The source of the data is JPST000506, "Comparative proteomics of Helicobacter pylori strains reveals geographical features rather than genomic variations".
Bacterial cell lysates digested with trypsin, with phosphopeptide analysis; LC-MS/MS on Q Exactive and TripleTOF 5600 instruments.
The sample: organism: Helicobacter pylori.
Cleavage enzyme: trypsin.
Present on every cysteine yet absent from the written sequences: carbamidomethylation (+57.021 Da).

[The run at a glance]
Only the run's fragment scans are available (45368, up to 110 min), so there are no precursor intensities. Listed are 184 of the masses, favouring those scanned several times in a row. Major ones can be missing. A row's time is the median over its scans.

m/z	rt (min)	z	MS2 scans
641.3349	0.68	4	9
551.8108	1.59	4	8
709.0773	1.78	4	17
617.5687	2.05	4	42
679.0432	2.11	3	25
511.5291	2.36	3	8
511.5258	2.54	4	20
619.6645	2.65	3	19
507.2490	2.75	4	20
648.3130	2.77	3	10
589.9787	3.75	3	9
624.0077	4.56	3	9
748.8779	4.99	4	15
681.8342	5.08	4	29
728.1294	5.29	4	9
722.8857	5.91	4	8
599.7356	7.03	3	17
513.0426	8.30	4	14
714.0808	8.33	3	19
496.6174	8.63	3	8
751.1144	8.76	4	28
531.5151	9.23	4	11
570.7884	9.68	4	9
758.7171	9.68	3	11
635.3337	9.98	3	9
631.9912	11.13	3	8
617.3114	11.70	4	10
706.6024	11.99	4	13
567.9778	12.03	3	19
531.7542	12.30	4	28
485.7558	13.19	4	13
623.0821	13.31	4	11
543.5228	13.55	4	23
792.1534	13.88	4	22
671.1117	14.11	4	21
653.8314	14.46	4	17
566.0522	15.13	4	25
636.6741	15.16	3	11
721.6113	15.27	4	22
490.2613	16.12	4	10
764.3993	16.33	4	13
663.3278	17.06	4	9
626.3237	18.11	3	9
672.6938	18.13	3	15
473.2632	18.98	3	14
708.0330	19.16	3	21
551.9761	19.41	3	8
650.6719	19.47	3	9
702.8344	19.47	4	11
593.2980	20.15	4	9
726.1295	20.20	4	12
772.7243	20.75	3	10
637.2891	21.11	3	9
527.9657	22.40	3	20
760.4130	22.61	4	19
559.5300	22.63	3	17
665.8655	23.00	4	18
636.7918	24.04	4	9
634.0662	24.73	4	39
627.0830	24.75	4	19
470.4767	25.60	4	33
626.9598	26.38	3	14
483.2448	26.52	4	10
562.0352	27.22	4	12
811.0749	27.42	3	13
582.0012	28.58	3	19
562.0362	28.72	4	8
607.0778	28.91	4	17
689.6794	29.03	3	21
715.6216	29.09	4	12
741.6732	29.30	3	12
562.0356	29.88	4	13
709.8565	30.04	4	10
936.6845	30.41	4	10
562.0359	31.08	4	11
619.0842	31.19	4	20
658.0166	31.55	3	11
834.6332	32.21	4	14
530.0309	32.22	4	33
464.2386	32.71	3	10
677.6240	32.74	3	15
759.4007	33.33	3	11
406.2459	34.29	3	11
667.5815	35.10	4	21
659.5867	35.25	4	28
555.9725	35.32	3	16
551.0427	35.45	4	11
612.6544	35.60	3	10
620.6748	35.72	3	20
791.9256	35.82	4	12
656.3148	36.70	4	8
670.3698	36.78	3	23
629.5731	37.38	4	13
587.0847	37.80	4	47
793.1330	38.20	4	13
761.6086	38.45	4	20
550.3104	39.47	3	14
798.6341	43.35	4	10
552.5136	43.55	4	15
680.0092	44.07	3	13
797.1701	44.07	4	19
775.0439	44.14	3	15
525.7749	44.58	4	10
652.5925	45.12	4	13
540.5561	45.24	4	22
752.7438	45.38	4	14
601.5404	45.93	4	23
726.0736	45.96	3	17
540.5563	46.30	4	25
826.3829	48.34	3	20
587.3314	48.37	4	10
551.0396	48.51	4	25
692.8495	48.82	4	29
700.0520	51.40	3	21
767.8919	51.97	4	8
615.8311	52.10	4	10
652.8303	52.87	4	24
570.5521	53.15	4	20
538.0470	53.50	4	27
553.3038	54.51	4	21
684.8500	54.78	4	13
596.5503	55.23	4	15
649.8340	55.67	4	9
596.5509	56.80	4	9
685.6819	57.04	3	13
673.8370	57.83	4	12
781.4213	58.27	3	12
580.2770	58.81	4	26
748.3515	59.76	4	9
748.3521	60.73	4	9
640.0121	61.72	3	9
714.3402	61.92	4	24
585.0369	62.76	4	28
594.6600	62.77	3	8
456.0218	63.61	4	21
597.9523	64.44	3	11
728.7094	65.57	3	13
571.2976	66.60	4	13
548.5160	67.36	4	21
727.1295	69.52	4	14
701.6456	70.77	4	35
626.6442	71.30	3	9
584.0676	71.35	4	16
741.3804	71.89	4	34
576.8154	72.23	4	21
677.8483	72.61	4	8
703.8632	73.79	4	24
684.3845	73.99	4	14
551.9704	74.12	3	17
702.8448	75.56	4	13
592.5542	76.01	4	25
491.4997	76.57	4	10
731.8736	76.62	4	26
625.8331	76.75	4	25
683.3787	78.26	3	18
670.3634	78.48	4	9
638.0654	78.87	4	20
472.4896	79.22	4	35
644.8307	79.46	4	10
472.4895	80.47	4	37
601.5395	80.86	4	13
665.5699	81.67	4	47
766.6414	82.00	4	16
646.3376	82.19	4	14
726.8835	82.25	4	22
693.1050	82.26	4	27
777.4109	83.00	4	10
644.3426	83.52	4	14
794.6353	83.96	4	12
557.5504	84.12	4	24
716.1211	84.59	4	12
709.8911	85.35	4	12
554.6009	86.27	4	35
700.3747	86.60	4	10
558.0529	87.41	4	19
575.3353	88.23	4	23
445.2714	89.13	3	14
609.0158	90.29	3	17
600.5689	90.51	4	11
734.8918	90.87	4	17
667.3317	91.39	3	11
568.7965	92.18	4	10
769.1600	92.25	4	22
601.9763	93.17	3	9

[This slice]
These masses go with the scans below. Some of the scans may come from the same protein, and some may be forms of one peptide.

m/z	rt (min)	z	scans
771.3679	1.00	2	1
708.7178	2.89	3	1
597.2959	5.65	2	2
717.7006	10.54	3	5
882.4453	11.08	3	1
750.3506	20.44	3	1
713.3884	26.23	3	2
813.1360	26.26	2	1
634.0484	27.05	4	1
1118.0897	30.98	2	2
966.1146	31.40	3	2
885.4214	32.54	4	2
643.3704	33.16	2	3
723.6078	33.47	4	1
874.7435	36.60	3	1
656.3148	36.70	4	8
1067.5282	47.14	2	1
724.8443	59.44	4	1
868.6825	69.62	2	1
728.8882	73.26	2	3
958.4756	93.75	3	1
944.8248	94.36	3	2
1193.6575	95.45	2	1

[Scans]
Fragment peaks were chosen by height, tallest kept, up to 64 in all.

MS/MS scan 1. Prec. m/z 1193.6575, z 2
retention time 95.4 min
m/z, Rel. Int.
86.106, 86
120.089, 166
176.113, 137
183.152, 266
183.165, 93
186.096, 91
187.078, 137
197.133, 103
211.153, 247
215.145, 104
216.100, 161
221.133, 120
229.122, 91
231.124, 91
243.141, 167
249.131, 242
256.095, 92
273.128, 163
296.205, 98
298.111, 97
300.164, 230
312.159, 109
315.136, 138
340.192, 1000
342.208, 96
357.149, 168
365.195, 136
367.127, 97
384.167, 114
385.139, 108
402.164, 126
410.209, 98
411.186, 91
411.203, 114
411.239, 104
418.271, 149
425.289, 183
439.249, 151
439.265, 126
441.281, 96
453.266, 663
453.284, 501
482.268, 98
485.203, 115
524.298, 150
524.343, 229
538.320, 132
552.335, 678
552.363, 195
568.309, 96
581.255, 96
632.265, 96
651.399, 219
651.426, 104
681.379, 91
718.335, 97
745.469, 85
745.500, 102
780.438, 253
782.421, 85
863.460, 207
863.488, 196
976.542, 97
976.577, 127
Hits:
* FTSQGELVPLEIVVETILSAIK, 60%
Fragment matches:
mz,ion
221.133,a2
249.131,b2
418.271,y4
632.265,b6-H2O
745.469,y7

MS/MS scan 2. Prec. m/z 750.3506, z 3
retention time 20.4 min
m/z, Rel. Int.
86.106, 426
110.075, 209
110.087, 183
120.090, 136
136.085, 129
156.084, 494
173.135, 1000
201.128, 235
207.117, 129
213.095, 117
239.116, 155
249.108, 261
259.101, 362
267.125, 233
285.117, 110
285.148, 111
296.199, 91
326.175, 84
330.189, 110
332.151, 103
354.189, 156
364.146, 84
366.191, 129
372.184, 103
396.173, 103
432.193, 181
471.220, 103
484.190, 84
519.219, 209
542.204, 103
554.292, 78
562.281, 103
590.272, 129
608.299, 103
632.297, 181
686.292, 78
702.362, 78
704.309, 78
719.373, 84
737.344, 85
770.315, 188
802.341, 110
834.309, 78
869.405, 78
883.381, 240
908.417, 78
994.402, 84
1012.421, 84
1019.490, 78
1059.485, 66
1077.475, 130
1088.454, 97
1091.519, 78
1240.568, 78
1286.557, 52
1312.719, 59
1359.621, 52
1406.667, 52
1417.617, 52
Hits:
* SIEEIVHEM[Oxidation]QEYILSFEH, 90%
Fragment matches:
mz,ion
173.135,a2
201.128,b2
285.117,y2
364.146,SFE internal
432.193,y3
519.219,y4
542.204,HEM[Oxidation]Q internal
554.292,b5-H2O
632.297,y5
908.417,y7
1019.490,y8-H2O

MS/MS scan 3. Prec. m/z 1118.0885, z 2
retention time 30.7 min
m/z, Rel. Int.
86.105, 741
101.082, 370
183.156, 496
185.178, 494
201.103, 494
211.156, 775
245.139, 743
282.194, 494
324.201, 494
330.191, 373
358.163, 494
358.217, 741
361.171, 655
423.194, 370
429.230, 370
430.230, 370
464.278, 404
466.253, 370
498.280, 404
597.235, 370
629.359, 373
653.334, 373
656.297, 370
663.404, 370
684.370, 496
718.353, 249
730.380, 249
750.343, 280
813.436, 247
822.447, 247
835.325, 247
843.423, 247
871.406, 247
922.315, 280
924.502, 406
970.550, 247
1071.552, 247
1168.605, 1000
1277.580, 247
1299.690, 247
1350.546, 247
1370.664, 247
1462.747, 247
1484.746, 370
Hits:
* DIKPLALNAMPFLGTLETYK, 90%
Fragment matches:
mz,ion
653.334,y5
924.502,y8
1071.552,y9
1168.605,y10
1299.690,y11
1370.664,y12
1484.746,y13

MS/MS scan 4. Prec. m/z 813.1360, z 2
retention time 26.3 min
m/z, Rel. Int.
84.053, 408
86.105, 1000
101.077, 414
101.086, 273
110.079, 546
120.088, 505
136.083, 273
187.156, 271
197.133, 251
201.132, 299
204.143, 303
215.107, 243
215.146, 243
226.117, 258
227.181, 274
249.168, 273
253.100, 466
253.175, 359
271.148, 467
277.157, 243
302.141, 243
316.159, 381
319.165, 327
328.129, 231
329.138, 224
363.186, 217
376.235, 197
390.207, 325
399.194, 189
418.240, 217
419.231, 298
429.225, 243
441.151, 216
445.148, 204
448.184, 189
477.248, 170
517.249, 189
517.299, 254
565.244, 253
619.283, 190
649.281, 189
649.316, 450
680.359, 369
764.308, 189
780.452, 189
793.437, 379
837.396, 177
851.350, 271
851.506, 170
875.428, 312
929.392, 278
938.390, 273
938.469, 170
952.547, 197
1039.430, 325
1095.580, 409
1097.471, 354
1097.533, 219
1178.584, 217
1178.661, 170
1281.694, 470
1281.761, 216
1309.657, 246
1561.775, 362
Hits: not identified

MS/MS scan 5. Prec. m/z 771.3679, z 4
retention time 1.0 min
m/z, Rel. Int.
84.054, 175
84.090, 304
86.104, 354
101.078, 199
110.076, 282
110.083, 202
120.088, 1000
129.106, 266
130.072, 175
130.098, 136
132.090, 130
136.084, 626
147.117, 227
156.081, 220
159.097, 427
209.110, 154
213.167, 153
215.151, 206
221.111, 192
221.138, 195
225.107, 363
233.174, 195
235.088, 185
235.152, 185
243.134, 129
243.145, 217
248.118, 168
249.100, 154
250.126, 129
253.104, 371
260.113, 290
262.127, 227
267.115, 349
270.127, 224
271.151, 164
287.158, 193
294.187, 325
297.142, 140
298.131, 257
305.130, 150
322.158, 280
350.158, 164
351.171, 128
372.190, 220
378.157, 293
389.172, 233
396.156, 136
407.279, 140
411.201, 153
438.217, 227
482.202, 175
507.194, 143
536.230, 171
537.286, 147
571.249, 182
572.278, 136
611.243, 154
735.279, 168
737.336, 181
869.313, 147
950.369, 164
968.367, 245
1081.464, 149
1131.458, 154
Hits:
* GKDHATFNFLQWYVSEQHEEEVLFK selected as M+1, 35%
* GKDHATFN[Deamidated]FLQWYVSEQHEEEVLFK, 15%
* GKDHATFNFLQ[Deamidated]WYVSEQHEEEVLFK, 5%
Fragment matches for the first candidate:
mz,ion
110.076,imm(H)
129.106,y1-H2O
147.117,y1
159.097,imm(W)
294.187,y2
297.142,b6-NH3++
407.279,y3
438.217,b4
737.336,y12++

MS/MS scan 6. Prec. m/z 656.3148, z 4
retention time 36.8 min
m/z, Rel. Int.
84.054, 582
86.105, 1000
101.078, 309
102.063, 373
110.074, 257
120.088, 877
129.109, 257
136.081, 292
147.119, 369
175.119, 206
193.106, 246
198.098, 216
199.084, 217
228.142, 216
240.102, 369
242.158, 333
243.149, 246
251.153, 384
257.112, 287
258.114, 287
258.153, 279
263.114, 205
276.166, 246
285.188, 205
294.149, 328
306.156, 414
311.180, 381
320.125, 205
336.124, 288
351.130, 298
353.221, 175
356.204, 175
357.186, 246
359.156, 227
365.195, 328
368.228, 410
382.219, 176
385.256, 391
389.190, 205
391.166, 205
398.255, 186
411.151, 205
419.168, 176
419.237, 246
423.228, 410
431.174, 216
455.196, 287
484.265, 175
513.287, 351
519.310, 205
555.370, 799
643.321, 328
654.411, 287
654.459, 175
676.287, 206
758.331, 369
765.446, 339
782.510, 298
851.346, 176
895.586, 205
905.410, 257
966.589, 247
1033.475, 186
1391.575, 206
Hits:
* LQSAFLENLSQTEQQFDGYFEK, 90%
Fragment matches:
mz,ion
147.119,y1
242.158,b2
258.153,y2-H2O
276.166,y2
311.180,b3-H2O
382.219,b4-H2O
423.228,y3
643.321,y5
758.331,y6
905.410,y7
1033.475,y8
1391.575,y11

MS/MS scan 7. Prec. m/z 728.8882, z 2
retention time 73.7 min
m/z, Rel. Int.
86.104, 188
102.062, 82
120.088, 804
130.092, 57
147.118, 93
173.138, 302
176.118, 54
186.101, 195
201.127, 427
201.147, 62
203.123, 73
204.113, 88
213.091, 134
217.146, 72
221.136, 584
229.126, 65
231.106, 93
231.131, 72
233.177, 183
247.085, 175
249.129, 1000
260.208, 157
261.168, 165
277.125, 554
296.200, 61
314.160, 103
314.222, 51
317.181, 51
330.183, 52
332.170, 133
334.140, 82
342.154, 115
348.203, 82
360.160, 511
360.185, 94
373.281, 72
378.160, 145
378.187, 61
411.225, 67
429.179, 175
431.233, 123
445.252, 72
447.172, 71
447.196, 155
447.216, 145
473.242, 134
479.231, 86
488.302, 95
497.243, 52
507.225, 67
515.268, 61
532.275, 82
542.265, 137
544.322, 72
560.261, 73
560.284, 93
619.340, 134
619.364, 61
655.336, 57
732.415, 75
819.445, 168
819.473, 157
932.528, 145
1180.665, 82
Hits:
* FETFISIMDILK, 99%
Fragment matches:
mz,ion
147.118,y1
249.129,a2
277.125,b2
360.160,b3-H2O
373.281,y3
378.160,b3
473.242,IMDI internal
488.302,y4
507.225,b4-H2O
619.340,y5
655.336,y11++
732.415,y6
819.473,y7
932.528,y8
1180.665,y10

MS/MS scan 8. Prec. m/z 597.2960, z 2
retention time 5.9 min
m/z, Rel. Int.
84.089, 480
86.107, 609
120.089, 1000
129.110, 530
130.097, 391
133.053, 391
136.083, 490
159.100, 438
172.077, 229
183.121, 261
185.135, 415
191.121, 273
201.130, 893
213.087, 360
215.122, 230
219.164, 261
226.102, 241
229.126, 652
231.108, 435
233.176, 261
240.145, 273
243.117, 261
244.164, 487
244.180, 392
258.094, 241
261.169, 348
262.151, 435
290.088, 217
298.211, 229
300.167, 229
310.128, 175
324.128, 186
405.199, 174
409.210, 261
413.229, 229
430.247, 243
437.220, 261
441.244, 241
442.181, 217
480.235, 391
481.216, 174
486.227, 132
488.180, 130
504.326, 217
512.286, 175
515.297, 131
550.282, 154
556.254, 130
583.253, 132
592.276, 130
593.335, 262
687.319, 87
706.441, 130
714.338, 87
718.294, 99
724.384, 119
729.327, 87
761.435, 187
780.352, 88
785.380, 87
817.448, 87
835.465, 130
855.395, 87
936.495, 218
Hits:
* CPTEIIAFDK, 90%
Fragment matches:
mz,ion
258.094,b2
409.210,y3
480.235,y4
488.180,b4
583.253,b5-H2O
593.335,y5
706.441,y6
714.338,b6
785.380,b7
817.448,y7-H2O
835.465,y7
936.495,y8

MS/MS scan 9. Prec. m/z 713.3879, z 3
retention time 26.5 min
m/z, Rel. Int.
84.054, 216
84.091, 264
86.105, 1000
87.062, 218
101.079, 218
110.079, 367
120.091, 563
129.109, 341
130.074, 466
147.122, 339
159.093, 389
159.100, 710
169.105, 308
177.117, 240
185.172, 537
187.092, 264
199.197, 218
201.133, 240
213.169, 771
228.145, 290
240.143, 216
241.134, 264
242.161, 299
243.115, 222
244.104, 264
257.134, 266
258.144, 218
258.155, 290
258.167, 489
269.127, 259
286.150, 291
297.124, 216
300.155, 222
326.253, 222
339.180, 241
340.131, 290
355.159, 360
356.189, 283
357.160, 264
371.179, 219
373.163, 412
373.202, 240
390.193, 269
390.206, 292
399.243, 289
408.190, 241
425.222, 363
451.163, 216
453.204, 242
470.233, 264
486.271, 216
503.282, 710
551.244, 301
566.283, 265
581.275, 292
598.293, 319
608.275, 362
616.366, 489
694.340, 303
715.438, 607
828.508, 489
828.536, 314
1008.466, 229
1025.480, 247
Hits:
* LQQNNIQGEWVLVLLNEK, 90%
Fragment matches:
mz,ion
159.093,imm(W)
187.092,y3-NH3++
258.144,y2-H2O
356.189,NIQ internal
373.163,y3-NH3
390.193,y3
399.243,WVL internal
470.233,QNNI internal
486.271,y4-NH3
503.282,y4
581.275,b5-NH3
598.293,b5
616.366,y5
694.340,b6-NH3
715.438,y6
828.508,y7
1008.466,b9-NH3
1025.480,b9

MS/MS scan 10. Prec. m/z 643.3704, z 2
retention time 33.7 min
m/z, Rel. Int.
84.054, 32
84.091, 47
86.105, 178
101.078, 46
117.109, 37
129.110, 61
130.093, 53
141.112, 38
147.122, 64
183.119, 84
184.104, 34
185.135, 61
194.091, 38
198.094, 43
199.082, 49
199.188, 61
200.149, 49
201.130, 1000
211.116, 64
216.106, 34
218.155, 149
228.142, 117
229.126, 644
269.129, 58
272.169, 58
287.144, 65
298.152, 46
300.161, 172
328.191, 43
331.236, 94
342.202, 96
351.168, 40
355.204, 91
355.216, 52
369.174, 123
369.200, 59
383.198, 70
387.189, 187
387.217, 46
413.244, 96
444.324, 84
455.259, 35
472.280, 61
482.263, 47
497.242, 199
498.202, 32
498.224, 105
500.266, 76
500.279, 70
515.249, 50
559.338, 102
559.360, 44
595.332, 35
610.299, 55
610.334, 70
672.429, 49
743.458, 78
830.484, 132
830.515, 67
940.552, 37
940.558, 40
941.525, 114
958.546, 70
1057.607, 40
Hits:
* DLVQSAIDLIAK, 99%
Fragment matches:
mz,ion
201.130,a2
218.155,y2
229.126,b2
300.161,AID internal
328.191,b3
331.236,y3
342.202,IDL internal
387.189,SAID internal
413.244,AIDL internal
444.324,y4
559.338,y5
672.429,y6
743.458,y7
830.484,y8
940.552,y9-H2O
941.525,y9-NH3
958.546,y9
1057.607,y10

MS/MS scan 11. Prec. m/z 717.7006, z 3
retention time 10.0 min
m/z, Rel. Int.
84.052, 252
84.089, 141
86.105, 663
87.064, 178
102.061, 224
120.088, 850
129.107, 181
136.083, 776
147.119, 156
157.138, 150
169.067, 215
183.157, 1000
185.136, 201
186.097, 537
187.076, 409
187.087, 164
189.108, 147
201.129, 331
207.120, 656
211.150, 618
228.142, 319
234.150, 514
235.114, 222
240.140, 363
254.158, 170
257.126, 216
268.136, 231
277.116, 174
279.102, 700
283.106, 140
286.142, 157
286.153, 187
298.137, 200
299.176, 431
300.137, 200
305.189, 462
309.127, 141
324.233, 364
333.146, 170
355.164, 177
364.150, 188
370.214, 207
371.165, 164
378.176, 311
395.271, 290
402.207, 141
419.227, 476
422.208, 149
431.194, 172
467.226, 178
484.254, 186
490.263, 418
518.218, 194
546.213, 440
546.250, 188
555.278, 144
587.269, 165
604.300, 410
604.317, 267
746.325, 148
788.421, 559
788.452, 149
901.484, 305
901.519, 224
Hits:
* EGVYDLSFEPILALNANASK, 90%
Fragment matches:
mz,ion
129.107,y1-H2O
147.119,y1
169.067,b2-H2O
187.076,b2
234.150,y2
257.126,ANA internal
268.136,b3-H2O
286.142,b3
299.176,ALN internal
300.137,NAN internal
305.189,y3
324.233,PIL internal
364.150,SFE internal
370.214,ALNA internal
371.165,NANA internal
395.271,PILA internal
402.207,y4-NH3
419.227,y4
431.194,b4-H2O
490.263,y5
546.213,b5-H2O
587.269,y6-NH3
604.300,y6
746.325,b7-H2O
788.421,y8
901.519,y9

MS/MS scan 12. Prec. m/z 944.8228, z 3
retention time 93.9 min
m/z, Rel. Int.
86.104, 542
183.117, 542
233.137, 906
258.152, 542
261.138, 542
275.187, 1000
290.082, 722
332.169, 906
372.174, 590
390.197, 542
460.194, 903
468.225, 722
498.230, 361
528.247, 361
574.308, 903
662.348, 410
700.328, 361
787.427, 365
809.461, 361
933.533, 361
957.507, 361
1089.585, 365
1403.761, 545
Hits:
* GICEILGLEPYALANEGVFVLALDQK, 30%
* GICEILGLEPYALANEGVFVLAIDQK, 30%
Fragment matches for the first candidate:
mz,ion
258.152,y2-NH3
372.174,y3-H2O
390.197,y3
460.194,b4
574.308,y5
933.533,y8
1403.761,y13

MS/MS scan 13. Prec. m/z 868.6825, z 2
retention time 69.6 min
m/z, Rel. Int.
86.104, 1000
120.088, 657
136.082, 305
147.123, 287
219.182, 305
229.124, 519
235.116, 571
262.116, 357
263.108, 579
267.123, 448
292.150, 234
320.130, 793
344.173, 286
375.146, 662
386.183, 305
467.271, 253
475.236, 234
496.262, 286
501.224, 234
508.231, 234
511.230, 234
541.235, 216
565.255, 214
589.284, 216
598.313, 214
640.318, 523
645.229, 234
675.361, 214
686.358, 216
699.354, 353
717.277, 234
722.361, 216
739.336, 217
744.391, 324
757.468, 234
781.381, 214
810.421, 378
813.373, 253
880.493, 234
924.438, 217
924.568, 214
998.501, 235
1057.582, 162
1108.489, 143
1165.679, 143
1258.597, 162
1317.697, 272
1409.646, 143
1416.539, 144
Hits: unidentified

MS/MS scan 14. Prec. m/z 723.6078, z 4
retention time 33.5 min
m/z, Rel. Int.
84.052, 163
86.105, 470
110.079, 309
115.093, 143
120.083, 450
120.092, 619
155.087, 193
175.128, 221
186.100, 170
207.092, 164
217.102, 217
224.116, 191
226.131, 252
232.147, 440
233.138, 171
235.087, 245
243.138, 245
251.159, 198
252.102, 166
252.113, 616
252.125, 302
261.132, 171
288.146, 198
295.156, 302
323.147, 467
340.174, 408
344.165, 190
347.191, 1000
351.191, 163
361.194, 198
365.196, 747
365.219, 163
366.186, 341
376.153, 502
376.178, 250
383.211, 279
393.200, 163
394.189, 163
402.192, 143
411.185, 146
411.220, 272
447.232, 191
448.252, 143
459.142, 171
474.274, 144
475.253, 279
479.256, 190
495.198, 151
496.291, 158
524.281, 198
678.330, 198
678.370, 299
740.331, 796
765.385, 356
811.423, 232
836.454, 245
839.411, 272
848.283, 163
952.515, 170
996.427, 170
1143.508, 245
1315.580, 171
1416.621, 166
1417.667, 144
Hits:
* HNIPYDVLPGANALTTAFCASGFLEGR, 99%
Fragment matches:
mz,ion
120.083,imm(F)
155.087,PG internal
224.116,a2
232.147,y2
235.087,b2-NH3
243.138,LE internal
252.113,b2
344.165,y3-NH3
347.191,b3-H2O
361.194,y3
365.196,b3
376.153,PYD internal
383.211,y7++
411.185,b7-H2O++
447.232,GFLE internal
474.274,y4
524.281,PGANAL internal
678.370,y6
740.331,b6
765.385,y7
811.423,a7
836.454,y8
839.411,b7
952.515,b8
996.427,y9
1143.508,y10
1315.580,y12
1416.621,y13

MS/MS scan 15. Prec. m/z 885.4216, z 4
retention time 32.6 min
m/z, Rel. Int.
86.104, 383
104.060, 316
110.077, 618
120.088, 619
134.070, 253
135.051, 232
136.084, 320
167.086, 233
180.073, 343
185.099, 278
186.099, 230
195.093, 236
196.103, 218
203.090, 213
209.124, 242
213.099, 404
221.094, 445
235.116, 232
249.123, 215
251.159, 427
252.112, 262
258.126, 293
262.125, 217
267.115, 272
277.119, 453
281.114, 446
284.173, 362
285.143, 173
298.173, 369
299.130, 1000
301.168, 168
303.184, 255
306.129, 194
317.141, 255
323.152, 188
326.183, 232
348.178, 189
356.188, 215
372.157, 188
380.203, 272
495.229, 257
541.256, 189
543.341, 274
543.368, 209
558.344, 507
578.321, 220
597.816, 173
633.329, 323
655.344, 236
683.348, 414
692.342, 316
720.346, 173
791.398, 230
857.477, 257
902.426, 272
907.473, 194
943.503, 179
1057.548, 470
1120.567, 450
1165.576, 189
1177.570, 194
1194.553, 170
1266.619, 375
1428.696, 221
Hits:
* FEVVAHFINHAYYPDLVMAGEMFANEPSVIK, 90%
Fragment matches:
mz,ion
249.123,a2
277.119,b2
323.152,NHA internal
495.229,AYYP internal
543.341,y5
597.816,b10++
633.329,b11++
683.348,b6
857.477,y8
902.426,b15++
943.503,b8
1057.548,b9
1177.570,b10-NH3
1428.696,b12

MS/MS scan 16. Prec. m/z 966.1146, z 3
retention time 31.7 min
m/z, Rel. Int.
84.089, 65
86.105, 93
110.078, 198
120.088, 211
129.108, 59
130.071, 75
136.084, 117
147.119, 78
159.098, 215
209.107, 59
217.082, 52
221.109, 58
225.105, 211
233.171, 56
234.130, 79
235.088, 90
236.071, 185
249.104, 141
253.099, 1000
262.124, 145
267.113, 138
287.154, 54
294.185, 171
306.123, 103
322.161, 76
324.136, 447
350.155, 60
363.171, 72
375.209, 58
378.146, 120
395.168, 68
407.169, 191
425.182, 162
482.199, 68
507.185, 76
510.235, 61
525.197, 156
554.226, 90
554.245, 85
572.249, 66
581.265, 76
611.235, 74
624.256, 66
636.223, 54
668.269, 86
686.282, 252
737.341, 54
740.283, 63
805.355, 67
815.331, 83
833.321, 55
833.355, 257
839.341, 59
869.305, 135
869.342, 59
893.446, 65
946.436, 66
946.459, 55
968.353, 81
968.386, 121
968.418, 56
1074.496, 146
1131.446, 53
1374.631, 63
Hits:
* DHATFNFLQWYVSEQHEEEVLFK, 99%
Fragment matches:
mz,ion
217.082,SE internal
225.105,a2
235.088,b2-H2O
253.099,b2
267.113,HE internal
294.185,y2
306.123,b3-H2O
324.136,b3
350.155,WY internal
395.168,EQH internal
407.169,b4-H2O
425.182,b4
482.199,SEQH internal
510.235,TFNF internal
525.197,HEEE internal
554.245,b5-H2O
572.249,b5
668.269,b6-H2O
686.282,b6
737.341,y12++
805.355,b13++
815.331,b7-H2O
833.355,b7
893.446,y7
946.436,b8
1074.496,b9
1374.631,y11

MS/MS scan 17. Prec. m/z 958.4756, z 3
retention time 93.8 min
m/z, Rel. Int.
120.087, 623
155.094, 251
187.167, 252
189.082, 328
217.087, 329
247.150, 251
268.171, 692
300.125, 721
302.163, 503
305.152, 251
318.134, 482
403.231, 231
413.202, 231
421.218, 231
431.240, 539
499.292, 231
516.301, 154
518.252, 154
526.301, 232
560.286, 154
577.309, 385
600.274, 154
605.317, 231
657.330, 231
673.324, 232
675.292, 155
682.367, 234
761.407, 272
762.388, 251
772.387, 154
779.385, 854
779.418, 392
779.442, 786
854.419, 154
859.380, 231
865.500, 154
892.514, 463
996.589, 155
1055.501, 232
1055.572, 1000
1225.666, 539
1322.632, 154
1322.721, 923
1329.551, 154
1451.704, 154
Hits:
* SETILEEGMVFSVEPGIYIPGFFGVR, 90%
Fragment matches:
mz,ion
189.082,a2
217.087,b2
300.125,b3-H2O
318.134,b3
413.202,b4-H2O
526.301,b5-H2O
673.324,b6
682.367,y6
762.388,y7-NH3
779.418,y7
859.380,b8
892.514,y8
1055.572,y9
1225.666,y11
1322.721,y12

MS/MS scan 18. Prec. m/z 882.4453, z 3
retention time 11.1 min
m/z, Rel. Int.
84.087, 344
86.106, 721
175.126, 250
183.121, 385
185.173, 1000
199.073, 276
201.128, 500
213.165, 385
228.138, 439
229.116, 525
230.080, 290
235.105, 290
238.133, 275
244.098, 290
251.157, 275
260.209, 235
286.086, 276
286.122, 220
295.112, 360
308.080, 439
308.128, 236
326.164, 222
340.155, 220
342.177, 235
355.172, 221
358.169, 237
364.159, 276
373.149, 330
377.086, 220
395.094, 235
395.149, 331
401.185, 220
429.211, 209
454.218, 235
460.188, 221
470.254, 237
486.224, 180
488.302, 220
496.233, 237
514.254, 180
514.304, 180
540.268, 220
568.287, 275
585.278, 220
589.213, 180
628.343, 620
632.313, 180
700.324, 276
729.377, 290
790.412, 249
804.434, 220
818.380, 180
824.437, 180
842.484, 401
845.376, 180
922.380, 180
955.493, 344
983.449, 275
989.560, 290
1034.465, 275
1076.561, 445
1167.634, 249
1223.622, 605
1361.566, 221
Hits: no reliable match

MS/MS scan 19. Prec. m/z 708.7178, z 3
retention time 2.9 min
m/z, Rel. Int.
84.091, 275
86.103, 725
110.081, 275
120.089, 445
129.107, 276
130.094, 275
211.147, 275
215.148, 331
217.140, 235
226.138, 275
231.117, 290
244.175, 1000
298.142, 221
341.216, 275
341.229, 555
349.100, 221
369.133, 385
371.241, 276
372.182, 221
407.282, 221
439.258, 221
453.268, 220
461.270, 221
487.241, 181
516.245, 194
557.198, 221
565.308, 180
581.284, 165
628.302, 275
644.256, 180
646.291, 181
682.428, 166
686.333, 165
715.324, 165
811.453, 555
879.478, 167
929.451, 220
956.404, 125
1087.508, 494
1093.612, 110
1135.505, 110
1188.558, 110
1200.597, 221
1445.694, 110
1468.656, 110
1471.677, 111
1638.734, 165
Hits:
* KIEPCMGLSALLELDLPPK, 99%
Fragment matches:
mz,ion
226.138,b4-NH3++
244.175,y2
341.216,y3
349.100,CMG internal
371.241,b3
439.258,LDLP internal
628.302,b5
682.428,y6
811.453,y7
929.451,b8
1087.508,b10
1200.597,b11

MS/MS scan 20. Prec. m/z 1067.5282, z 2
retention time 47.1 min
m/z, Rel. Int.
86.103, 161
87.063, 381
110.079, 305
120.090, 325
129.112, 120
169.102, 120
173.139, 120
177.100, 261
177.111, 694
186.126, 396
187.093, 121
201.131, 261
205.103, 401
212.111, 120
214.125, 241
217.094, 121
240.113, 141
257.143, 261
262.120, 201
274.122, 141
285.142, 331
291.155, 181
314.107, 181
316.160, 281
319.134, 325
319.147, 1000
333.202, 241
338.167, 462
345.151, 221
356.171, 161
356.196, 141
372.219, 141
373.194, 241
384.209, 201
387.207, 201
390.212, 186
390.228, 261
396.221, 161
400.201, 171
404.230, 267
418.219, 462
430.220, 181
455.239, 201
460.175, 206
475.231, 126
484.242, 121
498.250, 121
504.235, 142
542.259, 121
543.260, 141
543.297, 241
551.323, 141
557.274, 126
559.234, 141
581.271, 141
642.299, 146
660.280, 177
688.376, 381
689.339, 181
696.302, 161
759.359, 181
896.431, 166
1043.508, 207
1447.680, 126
Hits:
* GFNVIGVSIDSEQ[Deamidated]VHFAWK, 60%
* GFNVIGVSIDSEQVHFAWK selected as M+1, 20%
Fragment matches for the first candidate:
mz,ion
177.100,a2
187.093,b2-H2O
205.103,b2
291.155,a3
316.160,y2-NH3
319.134,b3
333.202,y2
384.209,VHF internal
387.207,y3-NH3
390.228,a4
400.201,b4-H2O
404.230,y3
418.219,b4
542.259,HFAW internal
551.323,y4
688.376,y5
1447.680,y12

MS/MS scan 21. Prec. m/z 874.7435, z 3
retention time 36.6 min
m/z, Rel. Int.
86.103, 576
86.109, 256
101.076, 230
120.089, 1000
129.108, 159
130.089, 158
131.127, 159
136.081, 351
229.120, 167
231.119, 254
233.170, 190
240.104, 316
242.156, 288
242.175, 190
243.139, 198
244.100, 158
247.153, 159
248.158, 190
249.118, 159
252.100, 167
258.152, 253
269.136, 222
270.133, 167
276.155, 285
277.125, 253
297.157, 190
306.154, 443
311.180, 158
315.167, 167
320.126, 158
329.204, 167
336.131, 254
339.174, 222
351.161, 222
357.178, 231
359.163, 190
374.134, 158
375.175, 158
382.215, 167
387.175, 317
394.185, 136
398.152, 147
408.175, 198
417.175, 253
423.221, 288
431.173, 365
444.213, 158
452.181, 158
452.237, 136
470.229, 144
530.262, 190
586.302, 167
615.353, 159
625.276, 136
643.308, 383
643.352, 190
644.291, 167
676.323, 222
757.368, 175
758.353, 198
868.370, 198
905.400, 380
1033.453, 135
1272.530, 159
Same neutral mass as scan 6, in a different charge state and at about the same time. Recurring here: scan 6's b2, y3, y5, y7 and y8.
Hits:
* LQSAFLENLSQTEQQFDGYFEK, 90%
Fragment matches:
mz,ion
130.089,y1-NH3
242.156,b2
258.152,y2-H2O
276.155,y2
297.157,NLS-H2O internal
311.180,b3-H2O
315.167,NLS internal
320.126,FDG internal
357.178,LEN internal
382.215,b4-H2O
423.221,y3
444.213,y7-H2O++
530.262,b5-NH3
586.302,y4
625.276,y5-H2O
643.308,y5
643.352,b6-NH3
758.353,y6
905.400,y7
1033.453,y8
1272.530,y10-H2O

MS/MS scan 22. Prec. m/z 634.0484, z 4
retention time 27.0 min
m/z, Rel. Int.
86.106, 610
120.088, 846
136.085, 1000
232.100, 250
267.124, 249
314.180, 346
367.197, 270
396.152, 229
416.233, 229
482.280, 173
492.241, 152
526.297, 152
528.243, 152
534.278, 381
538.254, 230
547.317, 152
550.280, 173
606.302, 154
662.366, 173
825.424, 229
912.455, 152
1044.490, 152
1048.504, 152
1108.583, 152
Hits: unidentified

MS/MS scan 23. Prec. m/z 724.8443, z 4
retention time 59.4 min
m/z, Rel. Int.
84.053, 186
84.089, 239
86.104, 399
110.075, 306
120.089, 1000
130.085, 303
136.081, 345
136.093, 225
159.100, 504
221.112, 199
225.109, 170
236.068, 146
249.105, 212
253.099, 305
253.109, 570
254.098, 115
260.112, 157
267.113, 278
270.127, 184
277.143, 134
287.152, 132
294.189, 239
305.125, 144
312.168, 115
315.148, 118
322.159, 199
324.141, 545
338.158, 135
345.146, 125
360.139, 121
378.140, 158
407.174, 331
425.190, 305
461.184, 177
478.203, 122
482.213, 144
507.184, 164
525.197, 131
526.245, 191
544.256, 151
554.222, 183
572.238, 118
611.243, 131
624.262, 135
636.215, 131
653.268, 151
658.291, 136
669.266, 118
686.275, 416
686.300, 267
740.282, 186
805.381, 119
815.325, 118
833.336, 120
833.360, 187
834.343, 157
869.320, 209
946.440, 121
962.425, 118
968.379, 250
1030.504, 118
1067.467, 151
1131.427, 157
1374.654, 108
Same neutral mass as scan 16, at another charge, but 28 min later. Recurring here: that scan's b2, b3, b4, b5, b7, b8, y2 and y11.
Hits:
* DHATFNFLQWYVSEQHEEEVLFK, 99%
Fragment matches:
mz,ion
110.075,imm(H)
130.085,y1-NH3
253.099,b2
254.098,b2 13C
294.189,y2
324.141,b3
345.146,SEQ internal
407.174,b4-H2O
425.190,b4
525.197,HEEE internal
544.256,a5
554.222,b5-H2O
572.238,b5
658.291,a6
669.266,b6-NH3
686.300,b6
805.381,b13++
815.325,b7-H2O
833.360,b7
946.440,b8
1030.504,y8
1374.654,y11

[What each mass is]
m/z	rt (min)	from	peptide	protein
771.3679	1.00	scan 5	GKDHATFNFLQWYVSEQHEEEVLFK selected as M+1 (only a guess)	ftnA, if the peptide is right
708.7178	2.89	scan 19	KIEPCMGLSALLELDLPPK	rsmI
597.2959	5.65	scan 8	CPTEIIAFDK	ahpC
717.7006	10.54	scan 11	EGVYDLSFEPILALNANASK	HP_1037
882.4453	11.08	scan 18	unlabelled	-
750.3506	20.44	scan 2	SIEEIVHEM[Oxidation]QEYILSFEH	a variant or close relative of adk
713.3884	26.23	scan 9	LQQNNIQGEWVLVLLNEK	rsmI
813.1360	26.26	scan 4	unlabelled	-
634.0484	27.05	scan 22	unlabelled	-
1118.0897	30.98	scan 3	DIKPLALNAMPFLGTLETYK	mnmA
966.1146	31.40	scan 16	DHATFNFLQWYVSEQHEEEVLFK	ftnA
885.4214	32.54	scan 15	FEVVAHFINHAYYPDLVMAGEMFANEPSVIK	Nickel-dependent hydrogenase large subunit (A0A7K1P1Y1)
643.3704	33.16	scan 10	DLVQSAIDLIAK	a variant or close relative of HP_1037
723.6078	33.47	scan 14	HNIPYDVLPGANALTTAFCASGFLEGR	rsmI
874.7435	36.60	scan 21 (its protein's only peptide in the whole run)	LQSAFLENLSQTEQQFDGYFEK	Uncharacterized protein (A0AAD1D9Q2) (rests on one peptide)
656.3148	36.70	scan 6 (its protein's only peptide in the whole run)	LQSAFLENLSQTEQQFDGYFEK	Uncharacterized protein (A0AAD1D9Q2) (rests on one peptide)
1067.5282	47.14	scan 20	GFNVIGVSIDSEQ[Deamidated]VHFAWK (uncertain)	ahpC, if the peptide is right
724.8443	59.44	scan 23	DHATFNFLQWYVSEQHEEEVLFK	ftnA
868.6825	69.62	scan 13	unlabelled	-
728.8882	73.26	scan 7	FETFISIMDILK	exbD
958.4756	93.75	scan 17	SETILEEGMVFSVEPGIYIPGFFGVR	HP_1037
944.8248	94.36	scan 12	GICEILGLEPYALANEGVFVLALDQK (only a guess)	Hydrogenase assembly protein HupF (A0A1A9H6L5), if the peptide is right
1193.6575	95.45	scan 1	FTSQGELVPLEIVVETILSAIK (uncertain)	adk, if the peptide is right

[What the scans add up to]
- Scans 9, 14 and 19: 3 peptides of Ribosomal RNA small subunit methyltransferase I (rsmI, A0A7K1P0U8). These scans cover residues 113-139 and 223-259 of its 287 residues.
- Scans 10, 11 and 17: 3 peptides of Aminopeptidase HP_1037 (HP_1037, O25681) or of its close relatives.